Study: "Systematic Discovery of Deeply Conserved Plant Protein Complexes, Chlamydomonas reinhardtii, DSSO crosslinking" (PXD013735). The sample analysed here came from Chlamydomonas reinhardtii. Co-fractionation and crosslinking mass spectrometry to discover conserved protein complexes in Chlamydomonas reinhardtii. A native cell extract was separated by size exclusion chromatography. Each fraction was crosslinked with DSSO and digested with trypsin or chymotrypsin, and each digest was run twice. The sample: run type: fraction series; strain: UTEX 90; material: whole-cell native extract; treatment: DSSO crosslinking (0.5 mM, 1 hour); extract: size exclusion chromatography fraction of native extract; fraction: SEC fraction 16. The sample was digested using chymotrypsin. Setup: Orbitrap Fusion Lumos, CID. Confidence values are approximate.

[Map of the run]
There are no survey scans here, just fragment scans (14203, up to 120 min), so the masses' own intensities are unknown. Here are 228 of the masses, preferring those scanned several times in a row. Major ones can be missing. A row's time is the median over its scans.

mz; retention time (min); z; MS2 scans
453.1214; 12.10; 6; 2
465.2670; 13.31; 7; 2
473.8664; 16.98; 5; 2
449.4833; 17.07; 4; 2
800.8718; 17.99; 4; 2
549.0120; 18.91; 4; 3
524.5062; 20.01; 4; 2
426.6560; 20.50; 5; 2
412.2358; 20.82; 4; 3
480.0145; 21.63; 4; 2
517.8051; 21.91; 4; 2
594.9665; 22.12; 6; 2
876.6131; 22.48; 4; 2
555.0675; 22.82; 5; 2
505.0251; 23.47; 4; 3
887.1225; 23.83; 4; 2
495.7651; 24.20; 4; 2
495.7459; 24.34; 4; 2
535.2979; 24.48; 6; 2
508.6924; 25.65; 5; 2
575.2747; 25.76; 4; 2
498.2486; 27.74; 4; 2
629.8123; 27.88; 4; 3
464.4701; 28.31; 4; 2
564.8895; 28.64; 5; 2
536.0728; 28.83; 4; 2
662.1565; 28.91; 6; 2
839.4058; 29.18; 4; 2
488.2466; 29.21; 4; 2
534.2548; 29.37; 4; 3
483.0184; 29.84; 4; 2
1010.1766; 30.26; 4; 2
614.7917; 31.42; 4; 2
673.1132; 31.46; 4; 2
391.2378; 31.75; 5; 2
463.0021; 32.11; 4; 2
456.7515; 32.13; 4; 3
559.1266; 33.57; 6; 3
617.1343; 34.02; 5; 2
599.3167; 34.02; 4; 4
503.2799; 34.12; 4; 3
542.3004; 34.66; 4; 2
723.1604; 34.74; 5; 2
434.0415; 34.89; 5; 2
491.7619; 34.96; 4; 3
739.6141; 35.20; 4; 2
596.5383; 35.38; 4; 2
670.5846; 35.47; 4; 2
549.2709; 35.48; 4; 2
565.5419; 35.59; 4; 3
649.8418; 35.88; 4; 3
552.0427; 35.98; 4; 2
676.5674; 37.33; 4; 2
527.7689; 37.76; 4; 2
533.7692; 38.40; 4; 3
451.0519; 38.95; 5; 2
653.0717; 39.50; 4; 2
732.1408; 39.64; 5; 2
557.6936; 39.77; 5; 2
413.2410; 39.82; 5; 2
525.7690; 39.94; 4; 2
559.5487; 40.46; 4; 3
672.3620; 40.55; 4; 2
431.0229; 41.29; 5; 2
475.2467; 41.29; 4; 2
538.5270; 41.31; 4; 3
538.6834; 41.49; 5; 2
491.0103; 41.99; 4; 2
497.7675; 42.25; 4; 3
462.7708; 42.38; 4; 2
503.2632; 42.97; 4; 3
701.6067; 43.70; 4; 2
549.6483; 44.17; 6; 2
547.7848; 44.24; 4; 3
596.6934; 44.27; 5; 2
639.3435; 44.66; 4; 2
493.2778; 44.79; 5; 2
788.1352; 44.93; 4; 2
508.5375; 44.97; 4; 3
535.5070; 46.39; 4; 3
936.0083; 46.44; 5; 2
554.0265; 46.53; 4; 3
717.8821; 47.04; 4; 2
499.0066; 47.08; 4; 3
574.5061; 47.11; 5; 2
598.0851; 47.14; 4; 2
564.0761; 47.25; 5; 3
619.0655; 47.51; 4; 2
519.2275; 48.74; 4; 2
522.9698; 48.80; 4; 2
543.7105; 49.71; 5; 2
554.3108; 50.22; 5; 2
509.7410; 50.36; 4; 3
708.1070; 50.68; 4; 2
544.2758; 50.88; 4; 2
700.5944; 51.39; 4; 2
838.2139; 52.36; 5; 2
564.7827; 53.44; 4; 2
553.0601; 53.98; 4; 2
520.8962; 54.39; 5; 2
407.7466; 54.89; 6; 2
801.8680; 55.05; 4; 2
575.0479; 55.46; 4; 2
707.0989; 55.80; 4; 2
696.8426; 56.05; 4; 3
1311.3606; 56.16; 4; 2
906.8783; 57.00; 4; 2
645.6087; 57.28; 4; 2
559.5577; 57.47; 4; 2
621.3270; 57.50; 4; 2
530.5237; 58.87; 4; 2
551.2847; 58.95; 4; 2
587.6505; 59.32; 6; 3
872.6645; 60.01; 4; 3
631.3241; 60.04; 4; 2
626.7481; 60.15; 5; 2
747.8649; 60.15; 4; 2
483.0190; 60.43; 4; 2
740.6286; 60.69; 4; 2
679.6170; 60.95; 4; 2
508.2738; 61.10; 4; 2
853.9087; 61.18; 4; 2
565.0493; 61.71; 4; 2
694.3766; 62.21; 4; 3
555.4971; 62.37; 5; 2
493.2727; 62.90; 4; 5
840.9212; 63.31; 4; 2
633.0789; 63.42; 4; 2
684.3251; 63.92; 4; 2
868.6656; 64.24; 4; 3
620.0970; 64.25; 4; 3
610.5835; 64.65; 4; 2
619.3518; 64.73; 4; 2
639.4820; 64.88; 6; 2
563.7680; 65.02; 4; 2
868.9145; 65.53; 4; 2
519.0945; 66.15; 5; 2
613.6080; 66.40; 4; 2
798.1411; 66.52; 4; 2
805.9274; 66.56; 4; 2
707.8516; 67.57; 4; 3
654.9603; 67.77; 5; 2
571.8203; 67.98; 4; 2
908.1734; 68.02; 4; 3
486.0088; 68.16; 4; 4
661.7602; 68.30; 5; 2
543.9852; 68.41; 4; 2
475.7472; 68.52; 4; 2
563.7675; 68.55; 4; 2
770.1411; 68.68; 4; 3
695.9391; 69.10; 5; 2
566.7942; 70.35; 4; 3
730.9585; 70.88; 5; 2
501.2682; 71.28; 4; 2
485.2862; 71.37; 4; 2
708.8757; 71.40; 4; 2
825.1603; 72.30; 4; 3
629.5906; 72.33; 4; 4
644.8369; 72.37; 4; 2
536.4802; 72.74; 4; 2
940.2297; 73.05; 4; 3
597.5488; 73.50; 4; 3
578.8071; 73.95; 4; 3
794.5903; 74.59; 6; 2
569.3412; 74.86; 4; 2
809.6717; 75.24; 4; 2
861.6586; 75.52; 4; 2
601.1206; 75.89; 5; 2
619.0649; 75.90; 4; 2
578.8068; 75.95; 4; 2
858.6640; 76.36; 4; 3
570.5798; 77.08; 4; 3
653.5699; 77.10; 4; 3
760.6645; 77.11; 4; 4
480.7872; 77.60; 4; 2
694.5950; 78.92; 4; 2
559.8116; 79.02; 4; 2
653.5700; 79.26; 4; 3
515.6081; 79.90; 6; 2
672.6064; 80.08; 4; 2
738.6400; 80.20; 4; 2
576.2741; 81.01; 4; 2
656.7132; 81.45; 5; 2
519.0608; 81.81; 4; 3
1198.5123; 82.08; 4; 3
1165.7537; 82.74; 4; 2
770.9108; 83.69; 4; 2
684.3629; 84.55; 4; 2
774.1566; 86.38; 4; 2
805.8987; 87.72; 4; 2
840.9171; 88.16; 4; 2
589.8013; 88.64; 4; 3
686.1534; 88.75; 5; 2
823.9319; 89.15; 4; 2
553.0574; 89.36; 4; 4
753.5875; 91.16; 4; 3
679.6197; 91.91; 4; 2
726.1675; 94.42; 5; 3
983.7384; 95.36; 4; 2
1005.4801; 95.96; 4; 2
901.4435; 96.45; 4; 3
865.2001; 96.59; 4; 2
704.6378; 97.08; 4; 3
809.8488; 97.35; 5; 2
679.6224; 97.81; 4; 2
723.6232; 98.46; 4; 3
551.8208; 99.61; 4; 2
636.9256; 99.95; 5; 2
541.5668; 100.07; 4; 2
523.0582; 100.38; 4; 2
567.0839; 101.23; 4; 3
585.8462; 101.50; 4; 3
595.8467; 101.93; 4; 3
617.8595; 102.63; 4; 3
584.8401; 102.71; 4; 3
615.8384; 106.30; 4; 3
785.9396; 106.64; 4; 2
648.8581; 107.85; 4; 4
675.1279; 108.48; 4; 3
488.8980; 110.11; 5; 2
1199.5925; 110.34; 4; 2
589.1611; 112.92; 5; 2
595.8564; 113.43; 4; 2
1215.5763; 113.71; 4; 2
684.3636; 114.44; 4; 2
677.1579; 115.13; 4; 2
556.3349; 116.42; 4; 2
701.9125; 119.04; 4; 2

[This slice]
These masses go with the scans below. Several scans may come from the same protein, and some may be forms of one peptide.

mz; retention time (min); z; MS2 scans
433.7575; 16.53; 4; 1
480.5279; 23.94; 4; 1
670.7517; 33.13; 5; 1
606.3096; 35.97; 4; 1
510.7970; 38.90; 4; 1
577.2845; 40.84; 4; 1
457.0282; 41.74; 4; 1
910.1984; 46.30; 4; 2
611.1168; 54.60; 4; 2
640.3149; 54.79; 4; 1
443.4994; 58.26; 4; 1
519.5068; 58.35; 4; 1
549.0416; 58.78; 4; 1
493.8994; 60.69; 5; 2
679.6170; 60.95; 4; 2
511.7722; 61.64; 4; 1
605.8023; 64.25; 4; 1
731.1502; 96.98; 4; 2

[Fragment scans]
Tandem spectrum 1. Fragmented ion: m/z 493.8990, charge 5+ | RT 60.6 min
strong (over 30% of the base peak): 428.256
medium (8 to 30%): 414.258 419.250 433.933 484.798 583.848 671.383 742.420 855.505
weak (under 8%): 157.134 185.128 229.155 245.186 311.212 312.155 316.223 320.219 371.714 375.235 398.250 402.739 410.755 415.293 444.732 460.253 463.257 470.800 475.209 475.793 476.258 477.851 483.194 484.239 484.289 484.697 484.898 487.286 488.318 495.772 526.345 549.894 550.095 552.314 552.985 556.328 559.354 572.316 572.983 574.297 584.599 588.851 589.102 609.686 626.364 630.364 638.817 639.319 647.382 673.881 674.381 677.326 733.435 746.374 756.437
Fragment assignments:
245.186	y2 +LL
433.933	y11+++
552.985	y14+++ +IED
609.686	y16+++ +GI
647.382	y17+++ +L
398.250	b4
526.345	b5 +K
320.219	b6++ +L
583.848	b11++
311.212	b6-H2O++
Leading candidate: GRAIKLGIIEDTTNRNRLAKLL (90%)

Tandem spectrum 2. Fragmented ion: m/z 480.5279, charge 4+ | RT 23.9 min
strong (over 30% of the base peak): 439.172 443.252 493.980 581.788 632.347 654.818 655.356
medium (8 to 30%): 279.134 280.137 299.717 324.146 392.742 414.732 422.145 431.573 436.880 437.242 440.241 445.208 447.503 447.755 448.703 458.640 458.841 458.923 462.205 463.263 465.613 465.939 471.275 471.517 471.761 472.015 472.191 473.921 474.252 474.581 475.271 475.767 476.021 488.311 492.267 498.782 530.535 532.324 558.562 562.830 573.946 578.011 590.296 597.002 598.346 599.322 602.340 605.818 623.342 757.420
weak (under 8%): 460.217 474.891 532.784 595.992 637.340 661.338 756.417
Fragment assignments:
299.717	y5++
493.980	y14+++
532.324	y15+++ +D
578.011	y16+++ +H
324.146	b2 +WH
439.172	b3 +D
476.021	precursor-NH3++++
Leading candidate: WHDPAKLGKTGEPIKKL with an M+1 precursor (50%)

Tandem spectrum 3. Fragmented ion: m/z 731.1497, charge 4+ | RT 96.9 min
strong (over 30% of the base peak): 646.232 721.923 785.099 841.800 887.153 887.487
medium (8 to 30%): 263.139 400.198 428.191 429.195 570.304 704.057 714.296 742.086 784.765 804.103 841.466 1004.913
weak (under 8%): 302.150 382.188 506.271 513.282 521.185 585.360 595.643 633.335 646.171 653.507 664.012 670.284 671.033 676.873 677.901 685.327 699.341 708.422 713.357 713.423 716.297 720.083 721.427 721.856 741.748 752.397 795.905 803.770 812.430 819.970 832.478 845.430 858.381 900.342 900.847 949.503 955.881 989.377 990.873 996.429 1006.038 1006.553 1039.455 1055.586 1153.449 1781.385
Fragment assignments:
263.139	y2 +PF
400.198	y3 +H
513.282	y4 +L
570.304	y5 +G
699.341	y6 +E
812.430	y7 +I
752.397	b14++
795.905	b15++ +S
595.643	b17+++ +PP
949.503	b18++ +I
633.335	b18+++
1006.038	b19++ +L
671.033	b19+++
1055.586	b20++ +V
704.057	b20+++
741.748	b21+++ +I
784.765	b22+++ +E
803.770	b23+++ +G
841.466	b24+++ +L
887.153	b25+++ +H
382.188	y3-H2O
742.086	b21+++ isotope
841.800	b24+++ isotope
887.487	b25+++ isotope
Leading candidate: NHVSGLIDAPEKIESPPILVIEGLHPF (90%)

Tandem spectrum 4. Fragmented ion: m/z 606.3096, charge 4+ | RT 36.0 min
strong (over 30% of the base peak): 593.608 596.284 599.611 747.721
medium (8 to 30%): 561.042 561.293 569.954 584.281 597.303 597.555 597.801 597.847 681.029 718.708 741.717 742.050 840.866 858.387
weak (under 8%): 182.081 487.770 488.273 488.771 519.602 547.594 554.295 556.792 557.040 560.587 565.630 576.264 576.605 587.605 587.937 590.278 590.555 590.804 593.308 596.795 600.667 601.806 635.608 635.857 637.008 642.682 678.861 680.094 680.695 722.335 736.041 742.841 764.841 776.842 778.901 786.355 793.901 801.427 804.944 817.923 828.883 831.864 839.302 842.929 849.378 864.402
Fragment assignments:
182.081	y1 +Y
678.861	b12++
778.901	b14++ +AE
519.602	b14+++
842.929	b15++ +Q
642.682	b17+++ +KI
680.695	b18+++ +N
718.708	b19+++ +N
747.721	b20+++ +S
554.295	b5-NH3
601.806	precursor-H2O++++
681.029	b18+++ isotope
Leading candidate: ELARTQVKAETEAEQKINNSY (90%)

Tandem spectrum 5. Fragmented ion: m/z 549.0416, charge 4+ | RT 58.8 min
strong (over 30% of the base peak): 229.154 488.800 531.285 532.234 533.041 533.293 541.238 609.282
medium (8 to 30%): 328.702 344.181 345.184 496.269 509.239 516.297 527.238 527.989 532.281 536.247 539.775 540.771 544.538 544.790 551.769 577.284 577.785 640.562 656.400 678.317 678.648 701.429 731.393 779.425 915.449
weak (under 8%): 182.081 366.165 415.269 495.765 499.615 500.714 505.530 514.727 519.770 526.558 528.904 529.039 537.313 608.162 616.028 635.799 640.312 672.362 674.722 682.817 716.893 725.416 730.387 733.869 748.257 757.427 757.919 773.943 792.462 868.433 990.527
Fragment assignments:
701.429	y6
415.269	y7++ +K
488.800	y8++ +F
551.769	b9++
609.282	b10++ +D
682.817	b11++ +F
537.313	y9-H2O++
533.041	precursor-CH4SO++++
544.538	precursor-H2O++++
544.790	precursor-NH3++++
533.293	precursor-CH4SO++++ isotope
Leading candidate: REGLERM[+15.9949]VDDFKKRLGVE (60%)

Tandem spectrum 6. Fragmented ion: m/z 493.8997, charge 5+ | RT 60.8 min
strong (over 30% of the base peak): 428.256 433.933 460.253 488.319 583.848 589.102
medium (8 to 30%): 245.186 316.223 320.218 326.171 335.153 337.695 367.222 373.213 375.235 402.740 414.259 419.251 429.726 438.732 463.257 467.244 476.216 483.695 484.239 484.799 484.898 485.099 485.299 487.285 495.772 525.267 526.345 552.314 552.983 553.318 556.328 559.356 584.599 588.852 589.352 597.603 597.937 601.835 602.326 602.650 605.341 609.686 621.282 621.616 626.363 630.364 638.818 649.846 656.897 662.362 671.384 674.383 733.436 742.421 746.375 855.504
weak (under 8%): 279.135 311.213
Same precursor as scan 1 and at about the same time. The peaks in common include that scan's b5, b6++, b11++, y2, y11+++, y14+++ and y16+++.
Fragment assignments:
245.186	y2 +LL
433.933	y11+++
552.983	y14+++ +IED
609.686	y16+++ +GI
526.345	b5
320.218	b6++ +L
583.848	b11++
311.213	b6-H2O++
553.318	y14+++ isotope
Leading candidate: GRAIKLGIIEDTTNRNRLAKLL (60%)

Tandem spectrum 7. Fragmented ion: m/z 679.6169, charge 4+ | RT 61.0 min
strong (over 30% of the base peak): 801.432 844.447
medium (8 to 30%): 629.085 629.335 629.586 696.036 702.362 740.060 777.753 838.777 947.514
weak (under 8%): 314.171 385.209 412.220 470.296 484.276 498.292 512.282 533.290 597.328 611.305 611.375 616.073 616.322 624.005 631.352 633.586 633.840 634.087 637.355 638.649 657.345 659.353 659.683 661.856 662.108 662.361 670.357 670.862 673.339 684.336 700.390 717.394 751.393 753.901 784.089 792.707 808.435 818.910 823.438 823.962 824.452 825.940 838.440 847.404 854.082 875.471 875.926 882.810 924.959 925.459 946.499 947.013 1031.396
Fragment assignments:
637.355	y5
823.438	y6 +W
412.220	y6++
533.290	y8++ +NK
659.353	y16+++
702.362	y17+++ +E
740.060	y18+++ +I
777.753	y19+++ +L
801.432	y20+++ +A
844.447	y21+++ +E
633.586	y21++++
661.856	y22++++ +L
314.171	b3 +ALE
385.209	b4 +A
498.292	b5 +L
611.375	b6 +I
825.940	b15++
947.013	b17++ +NK
470.296	a5
633.840	y21++++ isotope
634.087	y21++++ 2nd isotope
659.683	y16+++ isotope
662.108	y22++++ isotope
662.361	y22++++ 2nd isotope
947.514	b17++ isotope
Leading candidate: ALEALIENPKTQRGENKWVDKIY (90%)

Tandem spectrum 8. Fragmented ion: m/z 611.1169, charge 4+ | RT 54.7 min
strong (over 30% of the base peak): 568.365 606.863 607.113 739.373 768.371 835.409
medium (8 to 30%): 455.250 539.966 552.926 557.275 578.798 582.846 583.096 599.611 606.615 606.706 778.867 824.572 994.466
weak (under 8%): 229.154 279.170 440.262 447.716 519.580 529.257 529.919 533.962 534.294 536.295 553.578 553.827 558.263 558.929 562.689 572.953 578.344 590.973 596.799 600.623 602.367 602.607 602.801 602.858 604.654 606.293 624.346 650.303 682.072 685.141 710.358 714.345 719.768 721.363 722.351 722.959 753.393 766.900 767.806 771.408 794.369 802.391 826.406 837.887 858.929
Fragment assignments:
824.572	y7
568.365	y14+++
606.706	y15+++ +D
682.072	y17+++ +PE
719.768	y18+++ +L
624.346	b5
739.373	b6 +D
539.966	b13+++
722.959	y12-NH3++
721.363	b6-H2O
722.351	b6-NH3
606.615	precursor-H2O++++
606.863	precursor-NH3++++
607.113	precursor-NH3++++ isotope
Leading candidate: QRLPEDLQPRLRDKLVPRVL (90%)

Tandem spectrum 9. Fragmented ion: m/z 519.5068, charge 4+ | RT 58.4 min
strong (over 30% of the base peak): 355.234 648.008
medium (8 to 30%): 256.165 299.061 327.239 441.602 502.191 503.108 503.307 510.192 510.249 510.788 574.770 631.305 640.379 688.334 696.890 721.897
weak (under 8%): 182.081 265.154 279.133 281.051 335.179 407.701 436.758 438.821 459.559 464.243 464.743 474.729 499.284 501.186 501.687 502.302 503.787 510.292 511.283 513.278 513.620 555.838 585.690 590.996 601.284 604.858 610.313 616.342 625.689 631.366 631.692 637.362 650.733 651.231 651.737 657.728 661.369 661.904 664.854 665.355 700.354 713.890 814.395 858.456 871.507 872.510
Fragment assignments:
182.081	y1 +Y
474.729	y8++
510.249	y9++ +A
574.770	y10++ +E
631.305	y11++ +L
688.334	y12++ +N
601.284	b5
700.354	b6 +V
814.395	b7 +N
407.701	b7++
464.243	b8++ +L
464.743	b8++ isotope
Leading candidate: KLDEDVNLEAISRDTHGY (90%)

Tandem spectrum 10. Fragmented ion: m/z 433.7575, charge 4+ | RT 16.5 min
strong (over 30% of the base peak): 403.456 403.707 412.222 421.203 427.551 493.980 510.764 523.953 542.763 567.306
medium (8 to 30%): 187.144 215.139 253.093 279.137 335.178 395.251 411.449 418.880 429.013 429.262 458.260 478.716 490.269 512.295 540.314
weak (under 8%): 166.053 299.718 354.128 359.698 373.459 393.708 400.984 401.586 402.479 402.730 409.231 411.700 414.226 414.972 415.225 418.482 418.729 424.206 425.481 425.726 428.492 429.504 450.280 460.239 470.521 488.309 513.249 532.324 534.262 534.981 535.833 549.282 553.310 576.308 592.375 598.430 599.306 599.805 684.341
Fragment assignments:
598.430	y5
299.718	y5++
535.833	y10++
592.375	y11++ +L
395.251	y11+++
493.980	y14+++ +PAK
532.324	y15+++ +D
253.093	b2 +HD
549.282	b5 +PAK
429.504	precursor-NH3++++
Leading candidate: HDPAKLGKTGEPIKKL (85%)

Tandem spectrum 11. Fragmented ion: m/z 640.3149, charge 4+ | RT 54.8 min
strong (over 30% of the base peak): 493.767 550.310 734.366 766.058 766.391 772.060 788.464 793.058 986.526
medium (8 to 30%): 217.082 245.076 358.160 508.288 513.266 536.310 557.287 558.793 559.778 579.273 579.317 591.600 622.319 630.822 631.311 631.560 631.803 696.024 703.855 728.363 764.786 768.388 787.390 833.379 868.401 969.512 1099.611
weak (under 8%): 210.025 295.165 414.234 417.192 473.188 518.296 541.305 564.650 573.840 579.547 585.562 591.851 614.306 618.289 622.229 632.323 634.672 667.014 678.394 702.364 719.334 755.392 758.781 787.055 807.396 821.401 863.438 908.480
Fragment assignments:
618.289	y5
719.334	y6 +T
833.379	y7 +N
417.192	y7++
667.014	y18+++
696.024	y19+++ +S
734.366	y20+++ +D
772.060	y21+++ +I
245.076	b2 +DE
358.160	b3 +I
473.188	b4 +D
863.438	b16++
793.058	b22+++
217.082	a2
Leading candidate: DEIDSAPEEKARGITINTAHVEY (90%)

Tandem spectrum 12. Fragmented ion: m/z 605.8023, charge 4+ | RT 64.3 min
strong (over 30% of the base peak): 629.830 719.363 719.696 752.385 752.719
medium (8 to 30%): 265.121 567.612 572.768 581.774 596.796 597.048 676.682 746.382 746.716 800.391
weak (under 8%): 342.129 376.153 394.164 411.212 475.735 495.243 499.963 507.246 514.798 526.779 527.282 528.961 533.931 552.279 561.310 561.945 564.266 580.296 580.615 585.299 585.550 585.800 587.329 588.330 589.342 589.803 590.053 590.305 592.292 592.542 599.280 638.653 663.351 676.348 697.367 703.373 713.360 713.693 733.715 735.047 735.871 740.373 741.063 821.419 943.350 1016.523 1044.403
Fragment assignments:
265.121	y2 +VM[+15.9949]
394.164	y3 +E
507.246	y4 +L
663.351	y5 +R
821.419	y7 +TG
411.212	y7++
475.735	y8++ +E
581.774	y10++ +PD
495.243	b8++
580.296	b10++ +IG
629.830	b11++ +V
735.871	b13++ +PD
800.391	b14++ +E
533.931	b14+++
567.612	b15+++ +T
638.653	b17+++ +GR
676.348	b18+++ +L
719.363	b19+++ +E
752.385	b20+++ +V
376.153	y3-H2O
572.768	y10-H2O++
589.803	precursor-CH4SO++++
342.129	internal PDE
590.053	precursor-CH4SO++++ isotope
590.305	precursor-CH4SO++++ 2nd isotope
676.682	b18+++ isotope
719.696	b19+++ isotope
752.719	b20+++ isotope
Leading candidate: GRFDREIDIGVPDETGRLEVM[+15.9949] (99%)

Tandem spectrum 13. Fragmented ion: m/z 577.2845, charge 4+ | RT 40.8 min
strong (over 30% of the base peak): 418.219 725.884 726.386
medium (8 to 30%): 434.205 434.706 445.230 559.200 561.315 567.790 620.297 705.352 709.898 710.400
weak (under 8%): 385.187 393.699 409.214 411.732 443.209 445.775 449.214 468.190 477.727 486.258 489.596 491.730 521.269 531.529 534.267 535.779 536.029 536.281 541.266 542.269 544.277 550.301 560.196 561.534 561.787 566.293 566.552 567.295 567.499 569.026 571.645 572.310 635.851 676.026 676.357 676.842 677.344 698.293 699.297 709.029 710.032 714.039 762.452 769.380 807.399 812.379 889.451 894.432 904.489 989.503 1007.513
Fragment assignments:
491.730	y8++
541.266	y9++ +V
620.297	y11++ +SA
676.842	y12++ +I
705.352	y13++ +G
385.187	b8++
449.214	b9++ +Q
477.727	b10++ +G
534.267	b11++ +I
769.380	precursor+++
677.344	y12++ isotope
Leading candidate: M[+15.9949]LAHAASAQGISAVENIC[+57.0215]GRPH (90%)

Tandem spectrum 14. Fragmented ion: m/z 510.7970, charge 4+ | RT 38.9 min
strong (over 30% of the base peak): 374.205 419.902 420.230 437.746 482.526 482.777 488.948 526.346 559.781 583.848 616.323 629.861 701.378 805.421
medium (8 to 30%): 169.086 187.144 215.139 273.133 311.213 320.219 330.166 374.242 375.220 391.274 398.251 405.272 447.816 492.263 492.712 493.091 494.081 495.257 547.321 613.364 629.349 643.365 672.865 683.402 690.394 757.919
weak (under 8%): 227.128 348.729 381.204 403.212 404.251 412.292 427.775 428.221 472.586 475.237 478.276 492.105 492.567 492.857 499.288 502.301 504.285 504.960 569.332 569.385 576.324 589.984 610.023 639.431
Against scan 1, this peptide measures about 425.30 Da lighter. Recurring here: scan 1's b4, b5, b6++ and b11++.
Fragment assignments:
437.746	y7++
495.257	y8++ +D
559.781	y9++ +E
616.323	y10++ +I
672.865	y11++ +I
701.378	y12++ +G
757.919	y13++ +L
398.251	b4
526.346	b5 +K
639.431	b6 +L
320.219	b6++
348.729	b7++ +G
405.272	b8++ +I
583.848	b11++ +IED
311.213	b6-H2O++
412.292	internal IKLG
Leading candidate: GRAIKLGIIEDTTNRNRL (90%)

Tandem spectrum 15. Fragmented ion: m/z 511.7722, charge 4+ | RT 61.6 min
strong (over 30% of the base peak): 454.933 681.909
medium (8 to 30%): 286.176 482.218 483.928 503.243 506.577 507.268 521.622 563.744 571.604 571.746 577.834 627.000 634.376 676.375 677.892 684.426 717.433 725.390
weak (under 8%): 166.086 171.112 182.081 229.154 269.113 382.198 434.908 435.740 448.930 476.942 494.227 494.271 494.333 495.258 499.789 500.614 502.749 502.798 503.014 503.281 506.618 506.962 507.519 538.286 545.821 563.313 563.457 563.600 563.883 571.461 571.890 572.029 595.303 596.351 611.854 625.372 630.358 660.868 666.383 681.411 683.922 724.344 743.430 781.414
Fragment assignments:
166.086	y1 +F
482.218	y3 +C[+57.0215]R
595.303	y4 +I
724.344	y5 +E
781.414	y13++
545.821	b11++
596.351	b12++ +T
660.868	b13++ +E
725.390	b14++ +E
483.928	b14+++
521.622	b15+++ +I
627.000	b17+++ +C[+57.0215]R
507.268	precursor-H2O++++
507.519	precursor-NH3++++
Leading candidate: KADPARLVPAATEEIC[+57.0215]RF (85%)

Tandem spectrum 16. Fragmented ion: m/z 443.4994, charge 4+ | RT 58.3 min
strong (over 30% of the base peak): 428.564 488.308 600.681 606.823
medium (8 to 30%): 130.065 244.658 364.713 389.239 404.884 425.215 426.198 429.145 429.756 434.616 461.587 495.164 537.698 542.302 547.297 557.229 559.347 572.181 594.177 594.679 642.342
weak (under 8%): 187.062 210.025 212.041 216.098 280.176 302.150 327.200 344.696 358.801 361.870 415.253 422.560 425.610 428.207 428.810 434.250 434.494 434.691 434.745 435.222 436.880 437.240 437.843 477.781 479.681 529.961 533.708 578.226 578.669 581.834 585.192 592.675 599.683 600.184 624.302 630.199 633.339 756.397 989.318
Fragment assignments:
389.239	y3 +EKL
488.308	y4 +V
244.658	y4++
559.347	y5 +A
280.176	y5++
344.696	y6++ +E
477.781	b9++
542.302	b10++ +E
361.870	b10+++
606.823	b11++ +E
404.884	b11+++
642.342	b12++ +A
428.564	b12+++
461.587	b13+++ +V
756.397	b14++ +E
547.297	b15+++ +K
633.339	b12-H2O++
Leading candidate: RVPGGM[+15.9949]KVIEEAVEKL (90%)

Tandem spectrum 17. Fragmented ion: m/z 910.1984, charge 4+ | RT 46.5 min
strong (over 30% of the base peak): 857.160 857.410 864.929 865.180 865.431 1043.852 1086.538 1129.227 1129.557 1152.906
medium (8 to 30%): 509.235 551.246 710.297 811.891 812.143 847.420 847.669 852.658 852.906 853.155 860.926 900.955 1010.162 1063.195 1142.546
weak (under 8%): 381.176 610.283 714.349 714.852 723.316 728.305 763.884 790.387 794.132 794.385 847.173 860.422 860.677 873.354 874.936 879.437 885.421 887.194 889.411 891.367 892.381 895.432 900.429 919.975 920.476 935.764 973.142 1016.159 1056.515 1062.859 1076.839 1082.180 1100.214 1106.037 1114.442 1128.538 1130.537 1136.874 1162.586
Fragment assignments:
381.176	y3 +QAY
509.235	y5 +GA
610.283	y6 +T
900.429	y18++
1056.515	y21++ +VNV
1106.037	y22++ +V
1162.586	y23++ +I
1142.546	y33+++
857.160	y33++++
714.349	b13++
763.884	b14++ +V
919.975	b17++ +VNV
1010.162	b29+++
1043.852	b30+++ +T
1062.859	b31+++ +G
1086.538	b32+++ +A
1129.227	b33+++ +Q
1152.906	b34+++ +A
714.852	b13++ isotope
857.410	y33++++ isotope
920.476	b17++ isotope
1063.195	b31+++ isotope
1129.557	b33+++ isotope
Leading candidate: VIPAQGTRDDNM[+15.9949]IVVNVGAQSTRDGAM[+15.9949]KATGAQAY (90%)

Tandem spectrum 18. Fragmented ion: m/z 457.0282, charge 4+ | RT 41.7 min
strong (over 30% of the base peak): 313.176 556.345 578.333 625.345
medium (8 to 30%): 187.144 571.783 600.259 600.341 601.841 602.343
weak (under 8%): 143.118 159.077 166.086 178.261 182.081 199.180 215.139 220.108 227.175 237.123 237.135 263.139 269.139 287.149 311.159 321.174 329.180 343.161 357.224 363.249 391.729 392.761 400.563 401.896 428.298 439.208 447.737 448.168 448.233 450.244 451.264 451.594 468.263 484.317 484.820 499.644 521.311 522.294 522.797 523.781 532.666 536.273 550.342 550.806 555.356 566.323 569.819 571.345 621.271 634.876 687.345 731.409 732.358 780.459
Fragment assignments:
187.144	y3++ +KLL
484.317	y8++
555.356	y10++ +AA
499.644	y14+++
532.666	y15+++ +V
556.345	y16+++ +A
159.077	b2 +SA
329.180	b4 +AV
227.175	y2-H2O
484.820	y8++ isotope
Leading candidate: SAAVSKTAAAPIERVKLL (50%)

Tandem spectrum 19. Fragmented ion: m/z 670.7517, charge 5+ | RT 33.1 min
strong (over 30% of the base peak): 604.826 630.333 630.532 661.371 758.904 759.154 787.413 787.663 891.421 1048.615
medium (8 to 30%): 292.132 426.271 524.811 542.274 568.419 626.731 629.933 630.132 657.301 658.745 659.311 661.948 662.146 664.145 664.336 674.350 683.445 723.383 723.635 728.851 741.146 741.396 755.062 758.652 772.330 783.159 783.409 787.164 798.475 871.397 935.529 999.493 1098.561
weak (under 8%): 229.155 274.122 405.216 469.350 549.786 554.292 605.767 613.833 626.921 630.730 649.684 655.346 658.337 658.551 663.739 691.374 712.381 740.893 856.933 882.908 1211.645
Fragment assignments: -
Leading candidate: no peptide assigned

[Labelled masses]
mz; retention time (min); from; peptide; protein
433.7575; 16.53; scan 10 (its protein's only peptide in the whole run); HDPAKLGKTGEPIKKL; EZY18 (rests on one peptide)
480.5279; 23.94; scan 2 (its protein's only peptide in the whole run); WHDPAKLGKTGEPIKKL with an M+1 precursor (uncertain); EZY18, if the peptide is right (rests on one peptide)
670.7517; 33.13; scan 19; no label; -
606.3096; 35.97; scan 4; ELARTQVKAETEAEQKINNSY; CGE1
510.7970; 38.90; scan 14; GRAIKLGIIEDTTNRNRL; HSP90B
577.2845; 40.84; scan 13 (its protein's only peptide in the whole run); M[+15.9949]LAHAASAQGISAVENIC[+57.0215]GRPH; Dihydrolipoyl dehydrogenase (A0A2K3E5S1) (rests on one peptide)
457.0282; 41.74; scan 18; SAAVSKTAAAPIERVKLL (uncertain); ABT, if the peptide is right
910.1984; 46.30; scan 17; VIPAQGTRDDNM[+15.9949]IVVNVGAQSTRDGAM[+15.9949]KATGAQAY; Autolysin (P31178)
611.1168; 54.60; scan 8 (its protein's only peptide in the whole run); QRLPEDLQPRLRDKLVPRVL; Guanine nucleotide-binding protein subunit beta-like protein (A0A2K3D224) (rests on one peptide)
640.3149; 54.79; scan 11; DEIDSAPEEKARGITINTAHVEY; tufA
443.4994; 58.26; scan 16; RVPGGM[+15.9949]KVIEEAVEKL; GLN2
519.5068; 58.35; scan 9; KLDEDVNLEAISRDTHGY; Uncharacterized protein (A8HW56)
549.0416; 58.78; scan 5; REGLERM[+15.9949]VDDFKKRLGVE (uncertain); UDP-glucuronate decarboxylase (A8IEW6), if the peptide is right
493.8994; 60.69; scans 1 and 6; GRAIKLGIIEDTTNRNRLAKLL; HSP90B
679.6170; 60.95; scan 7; ALEALIENPKTQRGENKWVDKIY; tufA
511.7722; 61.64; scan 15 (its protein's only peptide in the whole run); KADPARLVPAATEEIC[+57.0215]RF; Cytochrome P450 (A0A2K3E587) (rests on one peptide)
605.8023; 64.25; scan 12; GRFDREIDIGVPDETGRLEVM[+15.9949]; Uncharacterized protein (A8HW56)
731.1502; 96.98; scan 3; NHVSGLIDAPEKIESPPILVIEGLHPF; PRKA

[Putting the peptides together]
- Scans 1 and 14: 2 peptides of Heat shock protein 90B (HSP90B, A0A220IUF1). These scans cover residues 514-535 of its 819 residues. Scan 6 may belong here too.
- Scans 7 and 11: 2 peptides of Elongation factor Tu, chloroplastic (tufA, P17746). These scans cover residues 48-70 and 178-200 of its 418 residues.
- Scans 9 and 12: 2 peptides of Uncharacterized protein (CHLRE_06g269950v5, A8HW56). These scans cover residues 368-388 and 396-413 of its 817 residues.